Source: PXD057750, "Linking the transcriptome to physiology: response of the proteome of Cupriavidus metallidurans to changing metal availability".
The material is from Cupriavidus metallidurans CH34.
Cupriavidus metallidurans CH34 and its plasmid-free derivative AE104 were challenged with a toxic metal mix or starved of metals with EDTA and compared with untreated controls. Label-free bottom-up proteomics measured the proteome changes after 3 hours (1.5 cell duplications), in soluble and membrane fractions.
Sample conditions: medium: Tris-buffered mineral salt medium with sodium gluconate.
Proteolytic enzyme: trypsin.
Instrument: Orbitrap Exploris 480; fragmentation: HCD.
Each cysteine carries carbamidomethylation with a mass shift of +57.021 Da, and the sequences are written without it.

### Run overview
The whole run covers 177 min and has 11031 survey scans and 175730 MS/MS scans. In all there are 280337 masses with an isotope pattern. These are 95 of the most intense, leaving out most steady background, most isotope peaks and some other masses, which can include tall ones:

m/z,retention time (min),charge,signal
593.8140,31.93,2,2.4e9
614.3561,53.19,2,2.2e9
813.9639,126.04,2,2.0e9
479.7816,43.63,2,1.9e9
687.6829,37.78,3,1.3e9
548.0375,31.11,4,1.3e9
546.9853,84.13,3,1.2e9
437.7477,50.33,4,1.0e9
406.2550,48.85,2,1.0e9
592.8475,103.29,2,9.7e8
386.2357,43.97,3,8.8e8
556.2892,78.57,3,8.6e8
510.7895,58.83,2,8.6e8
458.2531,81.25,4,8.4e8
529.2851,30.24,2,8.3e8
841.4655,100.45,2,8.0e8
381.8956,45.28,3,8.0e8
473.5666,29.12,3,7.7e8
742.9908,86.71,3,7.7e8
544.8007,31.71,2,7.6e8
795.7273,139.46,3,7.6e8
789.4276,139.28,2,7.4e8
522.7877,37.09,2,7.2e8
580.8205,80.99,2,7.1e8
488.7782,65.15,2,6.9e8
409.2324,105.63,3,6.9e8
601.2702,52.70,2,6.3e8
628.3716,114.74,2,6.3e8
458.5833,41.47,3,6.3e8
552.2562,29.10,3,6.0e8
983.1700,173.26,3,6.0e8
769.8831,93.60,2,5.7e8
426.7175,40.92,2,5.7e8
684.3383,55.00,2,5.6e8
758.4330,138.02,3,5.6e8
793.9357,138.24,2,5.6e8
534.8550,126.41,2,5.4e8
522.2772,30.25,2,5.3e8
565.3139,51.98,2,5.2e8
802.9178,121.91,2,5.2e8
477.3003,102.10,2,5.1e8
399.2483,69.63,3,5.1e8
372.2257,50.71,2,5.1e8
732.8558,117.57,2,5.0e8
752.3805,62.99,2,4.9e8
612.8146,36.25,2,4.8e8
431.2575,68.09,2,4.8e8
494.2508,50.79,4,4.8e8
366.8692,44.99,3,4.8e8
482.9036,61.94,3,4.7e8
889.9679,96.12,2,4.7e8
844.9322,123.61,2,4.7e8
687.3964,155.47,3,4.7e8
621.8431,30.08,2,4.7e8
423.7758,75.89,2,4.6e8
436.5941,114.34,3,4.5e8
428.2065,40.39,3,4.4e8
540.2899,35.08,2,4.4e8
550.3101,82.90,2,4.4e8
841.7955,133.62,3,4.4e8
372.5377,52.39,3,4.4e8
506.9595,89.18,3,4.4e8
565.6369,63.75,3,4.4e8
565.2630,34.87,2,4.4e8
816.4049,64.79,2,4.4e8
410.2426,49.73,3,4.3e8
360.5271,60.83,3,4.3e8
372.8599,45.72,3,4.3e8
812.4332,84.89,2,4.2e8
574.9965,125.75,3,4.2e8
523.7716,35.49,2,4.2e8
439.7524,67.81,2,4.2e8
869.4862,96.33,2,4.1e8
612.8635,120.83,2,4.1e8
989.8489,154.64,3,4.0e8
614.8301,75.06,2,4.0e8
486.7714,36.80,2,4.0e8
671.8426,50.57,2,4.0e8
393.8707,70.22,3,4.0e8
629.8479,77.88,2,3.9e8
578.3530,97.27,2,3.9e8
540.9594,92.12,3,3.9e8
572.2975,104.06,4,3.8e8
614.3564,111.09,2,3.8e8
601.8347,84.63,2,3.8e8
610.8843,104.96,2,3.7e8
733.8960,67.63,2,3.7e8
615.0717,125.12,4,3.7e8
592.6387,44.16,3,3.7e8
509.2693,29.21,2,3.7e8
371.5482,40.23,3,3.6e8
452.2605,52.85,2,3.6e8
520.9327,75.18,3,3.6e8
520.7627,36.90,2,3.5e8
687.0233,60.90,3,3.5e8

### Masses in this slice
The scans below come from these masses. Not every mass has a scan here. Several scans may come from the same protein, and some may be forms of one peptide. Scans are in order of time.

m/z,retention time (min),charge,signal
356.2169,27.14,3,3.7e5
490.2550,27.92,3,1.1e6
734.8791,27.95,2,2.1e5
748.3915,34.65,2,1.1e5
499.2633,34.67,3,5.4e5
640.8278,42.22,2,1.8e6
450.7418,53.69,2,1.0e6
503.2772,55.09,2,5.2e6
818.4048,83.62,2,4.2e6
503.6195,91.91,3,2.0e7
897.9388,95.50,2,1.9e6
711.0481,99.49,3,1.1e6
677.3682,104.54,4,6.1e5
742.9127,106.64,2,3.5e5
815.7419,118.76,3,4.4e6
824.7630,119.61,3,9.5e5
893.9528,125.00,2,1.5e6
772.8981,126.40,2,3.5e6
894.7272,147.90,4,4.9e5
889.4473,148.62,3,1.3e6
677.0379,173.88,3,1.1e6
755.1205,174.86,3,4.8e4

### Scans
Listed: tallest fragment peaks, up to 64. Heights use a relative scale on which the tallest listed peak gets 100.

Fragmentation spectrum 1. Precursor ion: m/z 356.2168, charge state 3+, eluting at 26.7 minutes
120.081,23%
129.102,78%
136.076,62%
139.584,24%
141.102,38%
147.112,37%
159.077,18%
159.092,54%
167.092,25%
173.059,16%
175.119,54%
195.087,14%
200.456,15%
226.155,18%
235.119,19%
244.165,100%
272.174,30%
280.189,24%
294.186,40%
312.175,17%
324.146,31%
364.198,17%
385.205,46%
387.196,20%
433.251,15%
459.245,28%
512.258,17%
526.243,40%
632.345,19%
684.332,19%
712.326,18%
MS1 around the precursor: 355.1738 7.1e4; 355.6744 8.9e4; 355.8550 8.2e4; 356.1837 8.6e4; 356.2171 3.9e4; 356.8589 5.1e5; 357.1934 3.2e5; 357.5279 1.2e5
Best match: unidentified

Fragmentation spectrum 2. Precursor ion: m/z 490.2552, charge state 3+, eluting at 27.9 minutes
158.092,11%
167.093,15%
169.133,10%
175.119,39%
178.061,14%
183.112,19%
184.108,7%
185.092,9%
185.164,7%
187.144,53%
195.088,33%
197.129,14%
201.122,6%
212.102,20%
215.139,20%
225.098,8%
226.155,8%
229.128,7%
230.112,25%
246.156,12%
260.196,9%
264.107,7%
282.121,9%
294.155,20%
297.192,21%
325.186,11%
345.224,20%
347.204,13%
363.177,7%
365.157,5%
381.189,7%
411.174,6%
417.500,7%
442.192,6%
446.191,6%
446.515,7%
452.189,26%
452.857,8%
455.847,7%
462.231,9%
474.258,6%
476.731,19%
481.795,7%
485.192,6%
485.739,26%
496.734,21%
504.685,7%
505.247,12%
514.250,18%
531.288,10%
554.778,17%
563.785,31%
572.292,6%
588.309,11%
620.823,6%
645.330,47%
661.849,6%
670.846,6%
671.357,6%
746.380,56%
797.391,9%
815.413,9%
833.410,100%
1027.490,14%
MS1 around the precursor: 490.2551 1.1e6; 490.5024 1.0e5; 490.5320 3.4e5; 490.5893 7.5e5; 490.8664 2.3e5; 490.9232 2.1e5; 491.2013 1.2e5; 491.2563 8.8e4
Best match: GATLVGHSTGGGEVAR (prob. 99%)
Source protein: Non-heme chloroperoxidase (Chloride peroxidase) (CPO-F) (Chloroperoxidase F) (cpo, Q1LCF5)
Identified fragments: 158.092 = y1-NH3 | 167.093 = int GH-CO | 175.119 = y1 | 187.144 = int TL-CO | 195.088 = int GH | 197.129 = int TL-H2O | 212.102 = b3-H2O | 215.139 = int TL | 225.098 = int HS | 229.128 = y2-NH3 | 230.112 = b3 | 246.156 = y2 | 264.107 = int GHS-H2O | 282.121 = int GHS | 294.155 = int VGH | 325.186 = b4-H2O | 345.224 = y3 | 381.189 = int VGHS | 476.731 = y10-H2O 2+ | 485.739 = y10 2+ | 505.247 = y11-H2O 2+ | 514.250 = y11 2+ | 531.288 = y5 | 554.778 = y12-H2O 2+ | 563.785 = y12 2+ | 588.309 = y6 | 645.330 = y7 | 661.849 = y14-H2O 2+ | 670.846 = y14 2+ | 746.380 = y8 | 833.410 = y9 | 1027.490 = y11

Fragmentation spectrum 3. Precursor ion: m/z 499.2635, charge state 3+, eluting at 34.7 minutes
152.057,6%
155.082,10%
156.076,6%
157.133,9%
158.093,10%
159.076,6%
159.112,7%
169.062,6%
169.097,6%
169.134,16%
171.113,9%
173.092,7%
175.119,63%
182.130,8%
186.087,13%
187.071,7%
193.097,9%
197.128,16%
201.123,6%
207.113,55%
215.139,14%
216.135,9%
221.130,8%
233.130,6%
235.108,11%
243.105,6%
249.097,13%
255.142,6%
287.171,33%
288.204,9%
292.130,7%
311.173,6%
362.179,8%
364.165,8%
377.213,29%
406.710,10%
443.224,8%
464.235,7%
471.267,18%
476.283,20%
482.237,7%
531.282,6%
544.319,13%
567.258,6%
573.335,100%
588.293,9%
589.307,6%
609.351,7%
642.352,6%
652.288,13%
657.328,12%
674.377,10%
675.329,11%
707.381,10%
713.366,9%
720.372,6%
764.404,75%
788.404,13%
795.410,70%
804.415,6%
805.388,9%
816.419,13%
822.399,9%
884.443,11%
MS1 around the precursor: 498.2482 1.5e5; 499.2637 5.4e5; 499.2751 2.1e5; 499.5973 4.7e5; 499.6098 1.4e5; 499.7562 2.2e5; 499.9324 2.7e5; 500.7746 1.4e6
Best match: SKATEGTFTPVTTR (prob. 99%)
Source protein: Surface antigen domain-containing protein (Rmet_1706, Q1LMN9)
Identified fragments: 158.093 = y1-NH3 | 175.119 = y1 | 216.135 = b2 | 287.171 = b3 | 377.213 = y3 | 476.283 = y4 | 573.335 = y5 | 674.377 = y6 | 675.329 = b7 | 822.399 = b8
Apparently also in the isolation window: AYGYQQIR [z=2] - 235.108 = b2 | 288.204 = y2 | 292.130 = b3 | 544.319 = y4 | 707.381 = y5 | 764.404 = y6

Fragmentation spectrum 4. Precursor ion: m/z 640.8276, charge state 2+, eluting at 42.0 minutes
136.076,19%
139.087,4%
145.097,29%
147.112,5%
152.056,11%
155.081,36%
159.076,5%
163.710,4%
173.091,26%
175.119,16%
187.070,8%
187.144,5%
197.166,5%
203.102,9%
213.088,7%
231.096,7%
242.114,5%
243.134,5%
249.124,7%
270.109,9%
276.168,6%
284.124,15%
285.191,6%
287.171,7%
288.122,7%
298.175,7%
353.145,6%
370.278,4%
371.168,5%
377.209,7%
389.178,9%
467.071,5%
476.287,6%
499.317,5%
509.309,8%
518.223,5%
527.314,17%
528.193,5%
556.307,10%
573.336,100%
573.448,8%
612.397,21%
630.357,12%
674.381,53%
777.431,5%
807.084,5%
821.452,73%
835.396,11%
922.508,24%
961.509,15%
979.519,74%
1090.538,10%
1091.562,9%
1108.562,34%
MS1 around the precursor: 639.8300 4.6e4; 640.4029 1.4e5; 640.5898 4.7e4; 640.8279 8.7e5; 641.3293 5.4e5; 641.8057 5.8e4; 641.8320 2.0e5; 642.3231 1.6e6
Compared with scan 3, this peptide measures about 215.13 Da lighter. Recurring here: scan 3's y1, y3, y4, y5 and y6.
Best match: ATEGTFTPVTTR (prob. 99%)
Source protein: Surface antigen domain-containing protein (Rmet_1706, Q1LMN9)
Identified fragments: 145.097 = a2 | 155.081 = b2-H2O | 159.076 = int GT | 173.091 = b2 | 175.119 = y1 | 187.070 = int EG | 203.102 = int TT | 213.088 = int TE-H2O | 231.096 = int TE | 249.124 = int TF | 276.168 = y2 | 284.124 = b3-H2O | 298.175 = int TPV | 377.209 = y3 | 476.287 = y4 | 556.307 = y5-NH3 | 573.336 = y5 | 674.381 = y6 | 821.452 = y7 | 922.508 = y8 | 961.509 = y9-H2O | 979.519 = y9 | 1090.538 = y10-H2O | 1108.562 = y10

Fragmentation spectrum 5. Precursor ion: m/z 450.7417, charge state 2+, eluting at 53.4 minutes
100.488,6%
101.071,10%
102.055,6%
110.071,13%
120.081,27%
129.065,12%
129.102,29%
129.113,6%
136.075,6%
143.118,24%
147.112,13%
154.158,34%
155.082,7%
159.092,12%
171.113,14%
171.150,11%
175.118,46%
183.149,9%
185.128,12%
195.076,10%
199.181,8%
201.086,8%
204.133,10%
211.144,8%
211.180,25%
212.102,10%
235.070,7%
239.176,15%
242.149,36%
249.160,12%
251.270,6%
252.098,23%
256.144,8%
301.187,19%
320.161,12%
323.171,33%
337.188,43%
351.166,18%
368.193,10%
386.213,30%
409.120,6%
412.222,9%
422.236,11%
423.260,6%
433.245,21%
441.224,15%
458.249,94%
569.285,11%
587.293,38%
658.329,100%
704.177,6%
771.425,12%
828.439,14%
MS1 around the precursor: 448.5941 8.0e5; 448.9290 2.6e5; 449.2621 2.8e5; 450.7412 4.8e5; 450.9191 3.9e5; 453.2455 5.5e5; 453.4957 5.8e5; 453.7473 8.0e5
Best match: AGLAEPWR via the M+1 peak (prob. 99%)
Source protein: Aldolase/citrate lyase (HpcH/HpaI family) (Rmet_3835, Q1LGM1)
Identified fragments: 101.071 = a2 | 102.055 = immonium E | 129.065 = b2 | 129.113 = immonium R | 143.118 = int GL-CO | 159.092 = immonium W | 171.113 = int GL | 175.118 = y1 | 185.128 = int LA | 201.086 = int AE | 242.149 = b3 | 386.213 = y6 2+ | 441.224 = y3-NH3 | 458.249 = y3 | 569.285 = y4-H2O | 587.293 = y4 | 658.329 = y5 | 771.425 = y6 | 828.439 = y7

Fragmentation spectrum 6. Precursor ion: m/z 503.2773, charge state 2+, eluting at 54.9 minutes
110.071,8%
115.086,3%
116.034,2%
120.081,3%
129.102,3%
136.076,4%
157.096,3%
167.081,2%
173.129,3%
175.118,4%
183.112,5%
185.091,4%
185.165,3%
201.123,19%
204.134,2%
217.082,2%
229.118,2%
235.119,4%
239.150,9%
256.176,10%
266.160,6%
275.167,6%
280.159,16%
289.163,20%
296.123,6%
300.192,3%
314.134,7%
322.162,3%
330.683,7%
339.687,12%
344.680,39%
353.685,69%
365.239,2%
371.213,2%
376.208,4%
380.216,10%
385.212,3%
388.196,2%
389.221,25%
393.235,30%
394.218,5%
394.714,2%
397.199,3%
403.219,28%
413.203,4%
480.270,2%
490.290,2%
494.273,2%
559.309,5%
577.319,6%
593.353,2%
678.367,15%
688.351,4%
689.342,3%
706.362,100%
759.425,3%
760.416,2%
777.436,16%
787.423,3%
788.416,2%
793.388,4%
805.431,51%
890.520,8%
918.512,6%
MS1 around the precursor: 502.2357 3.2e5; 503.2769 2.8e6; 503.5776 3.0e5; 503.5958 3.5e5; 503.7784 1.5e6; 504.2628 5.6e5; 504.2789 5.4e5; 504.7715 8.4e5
Best match: none found

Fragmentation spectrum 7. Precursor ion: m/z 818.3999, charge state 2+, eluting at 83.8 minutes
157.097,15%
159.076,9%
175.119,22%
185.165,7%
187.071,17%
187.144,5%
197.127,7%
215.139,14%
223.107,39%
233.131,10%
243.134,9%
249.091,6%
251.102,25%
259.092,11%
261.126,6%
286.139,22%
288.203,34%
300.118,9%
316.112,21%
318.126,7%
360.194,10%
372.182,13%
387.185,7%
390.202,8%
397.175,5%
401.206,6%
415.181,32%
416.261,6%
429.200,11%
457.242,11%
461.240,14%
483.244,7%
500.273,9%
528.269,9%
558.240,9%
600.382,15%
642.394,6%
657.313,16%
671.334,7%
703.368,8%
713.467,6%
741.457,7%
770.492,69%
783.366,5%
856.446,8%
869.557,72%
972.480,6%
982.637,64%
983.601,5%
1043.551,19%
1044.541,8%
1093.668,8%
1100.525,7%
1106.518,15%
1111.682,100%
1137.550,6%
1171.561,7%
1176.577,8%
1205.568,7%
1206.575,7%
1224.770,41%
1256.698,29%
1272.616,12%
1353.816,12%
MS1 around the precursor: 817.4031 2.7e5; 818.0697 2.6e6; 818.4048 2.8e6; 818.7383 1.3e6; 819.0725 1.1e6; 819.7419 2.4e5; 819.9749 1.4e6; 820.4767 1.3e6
Best match: SYITAEDGTQIFYK (prob. 90%)
Source protein: Non-heme chloroperoxidase (Chloride peroxidase) (CPO-F) (Chloroperoxidase F) (cpo, Q1LCF5)
Identified fragments: 223.107 = a2 | 251.102 = b2 | 457.242 = y3 | 856.446 = y7 | 1100.525 = y9 | 1171.561 = y10 | 1272.616 = y11

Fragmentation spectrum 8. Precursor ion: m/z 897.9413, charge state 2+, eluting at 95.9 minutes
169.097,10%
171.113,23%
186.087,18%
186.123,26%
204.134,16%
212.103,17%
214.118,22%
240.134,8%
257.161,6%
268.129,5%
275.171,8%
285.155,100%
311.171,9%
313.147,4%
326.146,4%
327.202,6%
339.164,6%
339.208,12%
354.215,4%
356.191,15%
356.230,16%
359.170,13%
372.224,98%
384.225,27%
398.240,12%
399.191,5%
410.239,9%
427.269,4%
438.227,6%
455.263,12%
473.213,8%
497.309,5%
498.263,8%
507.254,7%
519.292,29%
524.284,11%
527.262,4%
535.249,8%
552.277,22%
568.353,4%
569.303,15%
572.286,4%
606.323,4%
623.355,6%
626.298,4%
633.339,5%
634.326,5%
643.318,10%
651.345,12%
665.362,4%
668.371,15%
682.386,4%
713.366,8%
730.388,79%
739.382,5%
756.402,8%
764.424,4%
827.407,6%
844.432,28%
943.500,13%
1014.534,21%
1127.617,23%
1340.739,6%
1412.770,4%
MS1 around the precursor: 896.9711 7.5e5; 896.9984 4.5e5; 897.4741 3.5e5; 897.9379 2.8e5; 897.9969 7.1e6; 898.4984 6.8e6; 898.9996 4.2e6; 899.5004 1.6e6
Best match: none found

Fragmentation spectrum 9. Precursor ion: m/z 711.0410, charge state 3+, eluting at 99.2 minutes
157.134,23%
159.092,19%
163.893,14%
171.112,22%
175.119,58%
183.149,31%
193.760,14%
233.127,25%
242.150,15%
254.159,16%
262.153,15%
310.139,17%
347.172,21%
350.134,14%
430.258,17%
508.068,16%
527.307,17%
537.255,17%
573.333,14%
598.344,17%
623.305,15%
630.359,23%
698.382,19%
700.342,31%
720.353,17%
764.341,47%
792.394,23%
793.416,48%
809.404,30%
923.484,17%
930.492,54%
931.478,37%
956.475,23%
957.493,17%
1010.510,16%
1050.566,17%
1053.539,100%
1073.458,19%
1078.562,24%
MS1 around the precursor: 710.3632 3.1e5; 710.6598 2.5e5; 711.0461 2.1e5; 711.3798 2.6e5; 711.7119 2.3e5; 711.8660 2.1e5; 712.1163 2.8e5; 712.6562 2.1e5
Best match: no reliable match

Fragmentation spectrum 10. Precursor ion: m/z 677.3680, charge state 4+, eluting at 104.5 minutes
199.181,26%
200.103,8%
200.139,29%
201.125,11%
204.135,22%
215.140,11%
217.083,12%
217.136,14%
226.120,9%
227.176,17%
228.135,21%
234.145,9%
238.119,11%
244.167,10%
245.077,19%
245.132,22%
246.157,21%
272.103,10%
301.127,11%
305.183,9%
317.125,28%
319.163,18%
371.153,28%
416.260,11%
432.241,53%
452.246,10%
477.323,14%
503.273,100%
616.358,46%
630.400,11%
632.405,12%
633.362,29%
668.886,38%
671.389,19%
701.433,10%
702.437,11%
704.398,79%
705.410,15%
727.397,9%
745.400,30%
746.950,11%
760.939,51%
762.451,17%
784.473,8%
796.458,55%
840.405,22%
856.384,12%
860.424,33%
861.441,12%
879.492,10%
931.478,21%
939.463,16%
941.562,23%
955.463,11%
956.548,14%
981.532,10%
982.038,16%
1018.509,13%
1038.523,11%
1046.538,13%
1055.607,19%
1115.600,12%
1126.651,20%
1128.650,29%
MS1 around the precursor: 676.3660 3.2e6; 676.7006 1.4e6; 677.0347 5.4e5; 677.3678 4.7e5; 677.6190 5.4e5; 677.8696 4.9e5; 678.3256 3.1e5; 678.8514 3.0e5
Best match: LLIHPNQVGGVHAALAPSADELAWAR (prob. 99%)
Source protein: Aldolase/citrate lyase (HpcH/HpaI family) (Rmet_3835, Q1LGM1)
Identified fragments: 199.181 = a2 | 200.139 = int QV-CO | 217.083 = int DE-CO | 227.176 = b2 | 228.135 = int QV | 245.077 = int DE | 246.157 = y2 | 432.241 = y3 | 477.323 = b4 | 503.273 = y4 | 616.358 = y5 | 633.362 = b12 2+ | 668.886 = b13 2+ | 671.389 = b6-NH3 | 704.398 = b14 2+ | 727.397 = y6-H2O | 745.400 = y6 | 760.939 = b15 2+ | 796.458 = b16 2+ | 860.424 = y7 | 879.492 = b18-H2O 2+ | 981.532 = b20 2+ | 982.038 = b20 2+ isotope | 1018.509 = y9 | 1128.650 = b11

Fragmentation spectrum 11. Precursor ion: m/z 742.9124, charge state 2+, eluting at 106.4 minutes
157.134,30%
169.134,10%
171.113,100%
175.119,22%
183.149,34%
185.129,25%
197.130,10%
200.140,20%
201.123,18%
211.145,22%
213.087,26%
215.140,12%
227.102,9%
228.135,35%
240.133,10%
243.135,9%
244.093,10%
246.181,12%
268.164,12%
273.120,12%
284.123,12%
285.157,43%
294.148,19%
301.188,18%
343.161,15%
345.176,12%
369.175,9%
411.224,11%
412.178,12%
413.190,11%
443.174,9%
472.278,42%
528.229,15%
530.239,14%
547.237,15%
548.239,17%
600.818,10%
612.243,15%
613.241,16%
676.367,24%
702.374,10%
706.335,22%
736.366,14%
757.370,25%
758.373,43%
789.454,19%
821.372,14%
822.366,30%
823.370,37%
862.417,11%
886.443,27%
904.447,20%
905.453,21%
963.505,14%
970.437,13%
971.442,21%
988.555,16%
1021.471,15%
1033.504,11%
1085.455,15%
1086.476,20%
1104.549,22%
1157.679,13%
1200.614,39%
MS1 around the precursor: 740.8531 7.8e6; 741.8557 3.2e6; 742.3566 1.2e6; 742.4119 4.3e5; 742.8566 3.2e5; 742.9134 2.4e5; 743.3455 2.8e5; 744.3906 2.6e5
Best match: VALPDAQLGFPEVK via the M+1 peak (prob. 99%)
Source protein: Multifunctional: 3-hydroxybutyryl-CoA epimerase, delta(3)-cis-delta(2)-trans-enoyl-CoA isomerase, enoyl-CoA hydratase (N-terminal) 3-hydroxyacyl-CoA dehydrogenase (C-terminal) (fadB, Q1LEI2)
Identified fragments: 171.113 = b2 | 246.181 = y2 | 284.123 = int PDA | 472.278 = y4 | 600.818 = y11 2+ | 676.367 = y6 | 789.454 = y7 | 988.555 = y9

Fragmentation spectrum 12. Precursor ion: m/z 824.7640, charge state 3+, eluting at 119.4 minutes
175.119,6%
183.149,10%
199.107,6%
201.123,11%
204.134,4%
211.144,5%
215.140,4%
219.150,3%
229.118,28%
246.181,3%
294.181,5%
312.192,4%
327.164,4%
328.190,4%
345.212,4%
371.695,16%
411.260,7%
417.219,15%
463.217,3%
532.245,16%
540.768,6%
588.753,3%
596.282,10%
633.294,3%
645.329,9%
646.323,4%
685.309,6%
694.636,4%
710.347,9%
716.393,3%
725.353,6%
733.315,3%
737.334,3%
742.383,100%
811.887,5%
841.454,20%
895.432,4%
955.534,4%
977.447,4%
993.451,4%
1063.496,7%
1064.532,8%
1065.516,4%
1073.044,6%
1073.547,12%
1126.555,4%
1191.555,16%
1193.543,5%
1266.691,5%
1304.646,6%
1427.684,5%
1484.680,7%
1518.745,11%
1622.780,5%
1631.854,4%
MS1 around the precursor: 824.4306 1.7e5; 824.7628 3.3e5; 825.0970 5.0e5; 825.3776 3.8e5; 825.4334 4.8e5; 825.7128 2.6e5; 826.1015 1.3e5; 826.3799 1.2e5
Best match: IDVPTLVLHGDDDQIVPIDNAGR (prob. 99%)
Source protein: Non-heme chloroperoxidase (Chloride peroxidase) (CPO-F) (Chloroperoxidase F) (cpo, Q1LCF5)
Identified fragments: 175.119 = y1 | 183.149 = int PI-CO | 199.107 = int PT | 201.123 = a2 | 211.144 = int PI | 215.140 = int TL | 229.118 = b2 | 294.181 = int PTL-H2O | 312.192 = int PTL | 328.190 = b3 | 371.695 = y7 2+ | 411.260 = int VPTL | 417.219 = y4 | 532.245 = y5 | 645.329 = y6 | 725.353 = y7-NH3 | 742.383 = y7 | 841.454 = y8 | 1064.532 = y20-NH3 2+ | 1073.044 = y20 2+ | 1073.547 = y20 2+ isotope | 1427.684 = y13 | 1484.680 = y14 | 1518.745 = b14

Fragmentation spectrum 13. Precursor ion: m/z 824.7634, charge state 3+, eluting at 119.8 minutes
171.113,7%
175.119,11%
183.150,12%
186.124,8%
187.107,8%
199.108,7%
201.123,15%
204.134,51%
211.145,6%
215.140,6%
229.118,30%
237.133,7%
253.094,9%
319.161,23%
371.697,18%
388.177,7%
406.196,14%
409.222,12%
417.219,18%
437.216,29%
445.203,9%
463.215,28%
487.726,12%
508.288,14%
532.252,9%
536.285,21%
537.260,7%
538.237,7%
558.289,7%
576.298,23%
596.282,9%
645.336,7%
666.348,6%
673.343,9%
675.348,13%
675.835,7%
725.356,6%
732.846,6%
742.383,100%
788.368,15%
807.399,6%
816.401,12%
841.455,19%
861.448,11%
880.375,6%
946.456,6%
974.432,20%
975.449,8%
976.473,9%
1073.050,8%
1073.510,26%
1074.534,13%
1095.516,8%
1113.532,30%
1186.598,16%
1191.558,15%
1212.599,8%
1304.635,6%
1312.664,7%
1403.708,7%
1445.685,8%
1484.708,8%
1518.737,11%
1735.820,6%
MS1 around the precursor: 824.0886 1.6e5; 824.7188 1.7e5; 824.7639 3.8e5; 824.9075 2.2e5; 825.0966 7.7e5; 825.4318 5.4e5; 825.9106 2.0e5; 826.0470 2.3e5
Same precursor as scan 12 and at about the same time. Recurring here: that scan's y4, y5, y6, y7, y7 2+, y8, y14 and y20 2+.
Best match: IDVPTLVLHGDDDQIVPIDNAGR (prob. 99%)
Source protein: Non-heme chloroperoxidase (Chloride peroxidase) (CPO-F) (Chloroperoxidase F) (cpo, Q1LCF5)
Identified fragments: 175.119 = y1 | 201.123 = a2 | 229.118 = b2 | 371.697 = y7 2+ | 417.219 = y4 | 532.252 = y5 | 645.336 = y6 | 725.356 = y7-NH3 | 742.383 = y7 | 807.399 = b15-H2O 2+ | 841.455 = y8 | 1073.050 = y20 2+ | 1312.664 = y12 | 1484.708 = y14 | 1518.737 = b14

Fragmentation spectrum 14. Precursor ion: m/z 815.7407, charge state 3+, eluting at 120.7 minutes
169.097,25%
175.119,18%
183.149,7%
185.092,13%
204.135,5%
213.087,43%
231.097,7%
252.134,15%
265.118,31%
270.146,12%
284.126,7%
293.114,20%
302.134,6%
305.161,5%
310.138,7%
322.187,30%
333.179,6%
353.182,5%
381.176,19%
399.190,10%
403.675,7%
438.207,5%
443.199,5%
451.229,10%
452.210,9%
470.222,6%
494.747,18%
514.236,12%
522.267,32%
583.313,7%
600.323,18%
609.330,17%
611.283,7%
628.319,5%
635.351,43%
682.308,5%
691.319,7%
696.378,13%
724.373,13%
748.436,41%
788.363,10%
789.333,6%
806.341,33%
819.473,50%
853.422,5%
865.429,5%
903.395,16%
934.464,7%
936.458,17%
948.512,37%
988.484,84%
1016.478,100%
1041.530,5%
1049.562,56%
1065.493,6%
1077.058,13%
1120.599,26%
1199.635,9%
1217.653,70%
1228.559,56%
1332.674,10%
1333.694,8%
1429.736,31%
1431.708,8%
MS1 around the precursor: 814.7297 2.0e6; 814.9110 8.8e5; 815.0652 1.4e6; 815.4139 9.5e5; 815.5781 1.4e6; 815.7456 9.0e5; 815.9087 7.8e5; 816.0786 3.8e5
Best match: YEAGNRDPIPDPATEALIAEFR (prob. 99%)
Source protein: Multifunctional: 3-hydroxybutyryl-CoA epimerase, delta(3)-cis-delta(2)-trans-enoyl-CoA isomerase, enoyl-CoA hydratase (N-terminal) 3-hydroxyacyl-CoA dehydrogenase (C-terminal) (fadB, Q1LEI2)
Identified fragments: 169.097 = int PA | 175.119 = y1 | 185.092 = int DP-CO | 213.087 = int DP | 231.097 = int TE | 252.134 = int PAT-H2O | 265.118 = a2 | 270.146 = int PAT | 284.126 = int DPA | 293.114 = b2 | 302.134 = int ATE | 305.161 = y2-NH3 | 310.138 = int PDP | 322.187 = y2 | 381.176 = int PDPA | 399.190 = int PATE | 403.675 = b7 2+ | 443.199 = b8-H2O 2+ | 451.229 = y3 | 470.222 = int PATEA | 522.267 = y4 | 583.313 = int PATEAL | 600.323 = y11-H2O 2+ | 609.330 = y11 2+ | 635.351 = y5 | 691.319 = b6 | 748.436 = y6 | 806.341 = b7 | 819.473 = y7 | 903.395 = b8 | 948.512 = y8 | 988.484 = a9 | 1016.478 = b9 | 1041.530 = y19 2+ | 1049.562 = y9 | 1077.058 = y20 2+ | 1120.599 = y10 | 1199.635 = y11-H2O | 1217.653 = y11 | 1228.559 = b11 | 1332.674 = y12 | 1429.736 = y13

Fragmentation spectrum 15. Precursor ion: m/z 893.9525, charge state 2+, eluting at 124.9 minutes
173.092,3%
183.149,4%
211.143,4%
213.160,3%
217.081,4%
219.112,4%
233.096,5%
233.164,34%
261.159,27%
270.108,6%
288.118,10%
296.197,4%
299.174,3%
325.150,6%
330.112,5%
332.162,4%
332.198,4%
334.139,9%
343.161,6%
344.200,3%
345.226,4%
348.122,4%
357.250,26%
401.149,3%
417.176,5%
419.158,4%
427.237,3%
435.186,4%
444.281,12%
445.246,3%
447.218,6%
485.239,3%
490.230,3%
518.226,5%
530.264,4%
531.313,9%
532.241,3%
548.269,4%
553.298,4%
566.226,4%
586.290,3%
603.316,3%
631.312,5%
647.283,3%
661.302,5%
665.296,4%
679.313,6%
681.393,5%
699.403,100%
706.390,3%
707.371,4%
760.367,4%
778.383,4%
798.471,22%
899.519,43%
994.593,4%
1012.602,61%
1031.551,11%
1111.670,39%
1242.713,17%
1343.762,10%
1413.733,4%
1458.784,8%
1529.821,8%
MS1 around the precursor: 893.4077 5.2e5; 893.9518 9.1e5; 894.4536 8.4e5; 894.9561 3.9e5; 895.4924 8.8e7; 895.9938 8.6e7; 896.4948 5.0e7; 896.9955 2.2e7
Best match: unidentified

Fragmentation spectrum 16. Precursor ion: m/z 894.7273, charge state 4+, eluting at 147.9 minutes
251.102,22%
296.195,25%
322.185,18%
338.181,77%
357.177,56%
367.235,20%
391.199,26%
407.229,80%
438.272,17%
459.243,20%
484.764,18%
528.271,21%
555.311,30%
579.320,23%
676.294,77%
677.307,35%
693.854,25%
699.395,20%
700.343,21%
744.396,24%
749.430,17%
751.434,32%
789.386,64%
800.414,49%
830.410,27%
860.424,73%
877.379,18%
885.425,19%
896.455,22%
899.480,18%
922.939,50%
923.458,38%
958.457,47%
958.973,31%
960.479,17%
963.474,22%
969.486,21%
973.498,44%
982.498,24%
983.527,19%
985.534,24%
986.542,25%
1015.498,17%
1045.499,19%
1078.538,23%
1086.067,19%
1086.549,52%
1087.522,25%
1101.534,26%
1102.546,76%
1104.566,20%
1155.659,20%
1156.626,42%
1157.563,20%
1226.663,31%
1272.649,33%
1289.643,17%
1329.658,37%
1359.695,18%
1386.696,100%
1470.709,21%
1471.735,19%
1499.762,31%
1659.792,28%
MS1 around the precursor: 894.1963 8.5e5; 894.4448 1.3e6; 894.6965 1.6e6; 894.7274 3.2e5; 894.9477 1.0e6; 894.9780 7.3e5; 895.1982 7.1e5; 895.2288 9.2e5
Best match: VVIDQIEGGAKPVVAAIAGQCLGGGLELALGCHFR (prob. 90%)
Source protein: Multifunctional: 3-hydroxybutyryl-CoA epimerase, delta(3)-cis-delta(2)-trans-enoyl-CoA isomerase, enoyl-CoA hydratase (N-terminal) 3-hydroxyacyl-CoA dehydrogenase (C-terminal) (fadB, Q1LEI2)
Identified fragments: 296.195 = int PVV | 322.185 = y2 | 357.177 = int IDQ | 367.235 = int PVVA | 438.272 = int PVVAA | 459.243 = y3 | 555.311 = b5 | 676.294 = y5 | 693.854 = y13 2+ | 789.386 = y6 | 830.410 = y15 2+ | 860.424 = y7 | 885.425 = y16-H2O 2+ | 922.939 = y17 2+ | 958.457 = y18 2+ | 973.498 = y8 | 1086.067 = y21 2+ | 1102.546 = y9 | 1272.649 = y11 | 1329.658 = y12 | 1386.696 = y13 | 1499.762 = y14 | 1659.792 = y15

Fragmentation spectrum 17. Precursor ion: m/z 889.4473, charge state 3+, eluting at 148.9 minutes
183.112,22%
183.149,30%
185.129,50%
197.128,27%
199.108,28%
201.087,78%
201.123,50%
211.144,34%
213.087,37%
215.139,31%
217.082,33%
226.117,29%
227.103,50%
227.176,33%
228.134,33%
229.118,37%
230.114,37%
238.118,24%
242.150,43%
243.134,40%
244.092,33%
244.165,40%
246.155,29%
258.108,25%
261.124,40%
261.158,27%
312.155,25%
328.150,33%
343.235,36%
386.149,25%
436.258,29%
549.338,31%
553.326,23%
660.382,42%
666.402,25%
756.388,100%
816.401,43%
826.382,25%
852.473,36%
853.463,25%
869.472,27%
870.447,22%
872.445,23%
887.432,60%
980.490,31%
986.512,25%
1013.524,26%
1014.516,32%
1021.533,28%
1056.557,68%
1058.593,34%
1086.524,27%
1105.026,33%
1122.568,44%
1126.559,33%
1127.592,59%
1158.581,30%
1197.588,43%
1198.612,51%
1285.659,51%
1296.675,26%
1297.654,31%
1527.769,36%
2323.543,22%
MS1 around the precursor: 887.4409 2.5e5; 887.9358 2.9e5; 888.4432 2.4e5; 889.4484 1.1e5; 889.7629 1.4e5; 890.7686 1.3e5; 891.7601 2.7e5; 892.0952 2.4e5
Best match: AELPETPCGALLESAAGFADLAHVAR (prob. 90%)
Source protein: Aldolase/citrate lyase (HpcH/HpaI family) (Rmet_3835, Q1LGM1)
Identified fragments: 201.087 = b2 | 230.114 = int SAA | 242.150 = int GAL | 246.155 = y2 | 328.150 = int PET | 386.149 = int PCGA | 553.326 = y5 | 666.402 = y6 | 852.473 = y8 | 1013.524 = y20 2+ | 1056.557 = y10 | 1127.592 = y11 | 1198.612 = y12 | 1285.659 = y13 | 1527.769 = y15

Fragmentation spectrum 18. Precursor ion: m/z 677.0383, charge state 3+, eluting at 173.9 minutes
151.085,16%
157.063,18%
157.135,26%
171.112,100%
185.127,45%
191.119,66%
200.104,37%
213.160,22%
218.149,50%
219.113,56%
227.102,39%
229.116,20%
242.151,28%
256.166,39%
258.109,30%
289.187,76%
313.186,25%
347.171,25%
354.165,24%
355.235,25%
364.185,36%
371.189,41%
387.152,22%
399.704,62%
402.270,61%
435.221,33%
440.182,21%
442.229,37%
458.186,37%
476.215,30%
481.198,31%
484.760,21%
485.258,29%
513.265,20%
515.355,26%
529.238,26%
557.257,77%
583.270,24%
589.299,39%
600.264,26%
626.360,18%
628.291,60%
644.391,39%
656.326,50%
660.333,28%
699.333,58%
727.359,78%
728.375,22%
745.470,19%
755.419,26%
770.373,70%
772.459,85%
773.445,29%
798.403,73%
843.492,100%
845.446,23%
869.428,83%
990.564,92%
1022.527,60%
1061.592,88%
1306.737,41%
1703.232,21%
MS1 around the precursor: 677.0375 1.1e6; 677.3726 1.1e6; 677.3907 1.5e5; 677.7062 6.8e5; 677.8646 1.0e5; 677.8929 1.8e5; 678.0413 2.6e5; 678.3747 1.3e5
Best match: VADGDVVAAAVAFAQELIAAK (prob. 99%)
Source protein: Multifunctional: 3-hydroxybutyryl-CoA epimerase, delta(3)-cis-delta(2)-trans-enoyl-CoA isomerase, enoyl-CoA hydratase (N-terminal) 3-hydroxyacyl-CoA dehydrogenase (C-terminal) (fadB, Q1LEI2)
Identified fragments: 157.135 = int IA-CO | 171.112 = b2 | 185.127 = int IA | 191.119 = int AF-CO | 200.104 = int AQ | 218.149 = y2 | 219.113 = int AF | 242.151 = int VAA | 256.166 = int IAA | 258.109 = int QE | 289.187 = y3 | 313.186 = int VAAA | 347.171 = int FAQ | 371.189 = int QEL | 387.152 = int DGDV | 402.270 = y4 | 440.182 = b5-H2O | 442.229 = int AQEL | 458.186 = b5 | 476.215 = int FAQE | 515.355 = y5 | 557.257 = b6 | 644.391 = y6 | 656.326 = b7 | 727.359 = b8 | 755.419 = y7-NH3 | 772.459 = y7 | 798.403 = b9 | 843.492 = y8 | 869.428 = b10 | 990.564 = y9 | 1061.592 = y10

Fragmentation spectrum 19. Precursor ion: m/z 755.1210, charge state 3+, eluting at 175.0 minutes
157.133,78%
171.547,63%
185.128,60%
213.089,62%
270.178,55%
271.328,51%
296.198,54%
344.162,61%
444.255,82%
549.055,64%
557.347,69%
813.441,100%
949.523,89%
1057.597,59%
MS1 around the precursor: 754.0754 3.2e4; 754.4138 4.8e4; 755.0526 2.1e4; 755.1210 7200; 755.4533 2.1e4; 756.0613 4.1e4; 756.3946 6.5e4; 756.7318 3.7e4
Best match: AQDLNLVTAALVTLALVLPATR (prob. 30%)
Source protein: ABC transporter, inner membrane subunit (Rmet_1210, Q1LP30), if the peptide is right
Identified fragments: 444.255 = y4 | 557.347 = y5

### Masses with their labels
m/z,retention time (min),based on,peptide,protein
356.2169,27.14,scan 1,not assigned,-
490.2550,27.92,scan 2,GATLVGHSTGGGEVAR,cpo
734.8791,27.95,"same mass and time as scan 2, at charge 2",GATLVGHSTGGGEVAR,cpo
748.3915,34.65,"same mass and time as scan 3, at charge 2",SKATEGTFTPVTTR,Surface antigen domain-containing protein (Q1LMN9)
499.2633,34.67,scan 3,SKATEGTFTPVTTR,Surface antigen domain-containing protein (Q1LMN9)
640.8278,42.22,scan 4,ATEGTFTPVTTR,Surface antigen domain-containing protein (Q1LMN9)
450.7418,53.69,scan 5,AGLAEPWR via the M+1 peak,Aldolase/citrate lyase (HpcH/HpaI family) (Q1LGM1)
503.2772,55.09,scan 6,not assigned,-
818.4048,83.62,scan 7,SYITAEDGTQIFYK,cpo
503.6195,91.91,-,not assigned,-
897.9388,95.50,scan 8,not assigned,-
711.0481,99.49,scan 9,not assigned,-
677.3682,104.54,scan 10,LLIHPNQVGGVHAALAPSADELAWAR,Aldolase/citrate lyase (HpcH/HpaI family) (Q1LGM1)
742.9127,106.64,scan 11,VALPDAQLGFPEVK via the M+1 peak,fadB
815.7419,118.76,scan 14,YEAGNRDPIPDPATEALIAEFR,fadB
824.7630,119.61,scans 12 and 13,IDVPTLVLHGDDDQIVPIDNAGR,cpo
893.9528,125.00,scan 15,not assigned,-
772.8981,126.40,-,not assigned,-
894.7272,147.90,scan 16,VVIDQIEGGAKPVVAAIAGQCLGGGLELALGCHFR,fadB
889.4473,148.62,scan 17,AELPETPCGALLESAAGFADLAHVAR,Aldolase/citrate lyase (HpcH/HpaI family) (Q1LGM1)
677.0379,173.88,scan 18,VADGDVVAAAVAFAQELIAAK,fadB
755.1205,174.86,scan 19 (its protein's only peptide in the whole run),AQDLNLVTAALVTLALVLPATR (only a guess),"ABC transporter, inner membrane subunit (Q1LP30), if the peptide is right (rests on one peptide)"

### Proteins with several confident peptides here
- Scans 2, 7, 12 and 13: 3 peptides of Non-heme chloroperoxidase (Chloride peroxidase) (CPO-F) (Chloroperoxidase F) (cpo, Q1LCF5). These scans cover residues 2-15, 88-103 and 212-234 of its 273 residues.
- Scans 3 and 4: 2 peptides of Surface antigen domain-containing protein (Rmet_1706, Q1LMN9). These scans cover residues 73-86 of its 128 residues.
- Scans 5, 10 and 17: 3 peptides of Aldolase/citrate lyase (HpcH/HpaI family) (Rmet_3835, Q1LGM1). These scans cover residues 50-57, 112-137 and 213-238 of its 276 residues.
- Scans 11, 14, 16 and 18: 4 peptides of Multifunctional: 3-hydroxybutyryl-CoA epimerase, delta(3)-cis-delta(2)-trans-enoyl-CoA isomerase, enoyl-CoA hydratase (N-terminal) 3-hydroxyacyl-CoA dehydrogenase (C-terminal) (fadB, Q1LEI2). These scans cover residues 81-129, 175-195 and 570-591 of its 696 residues.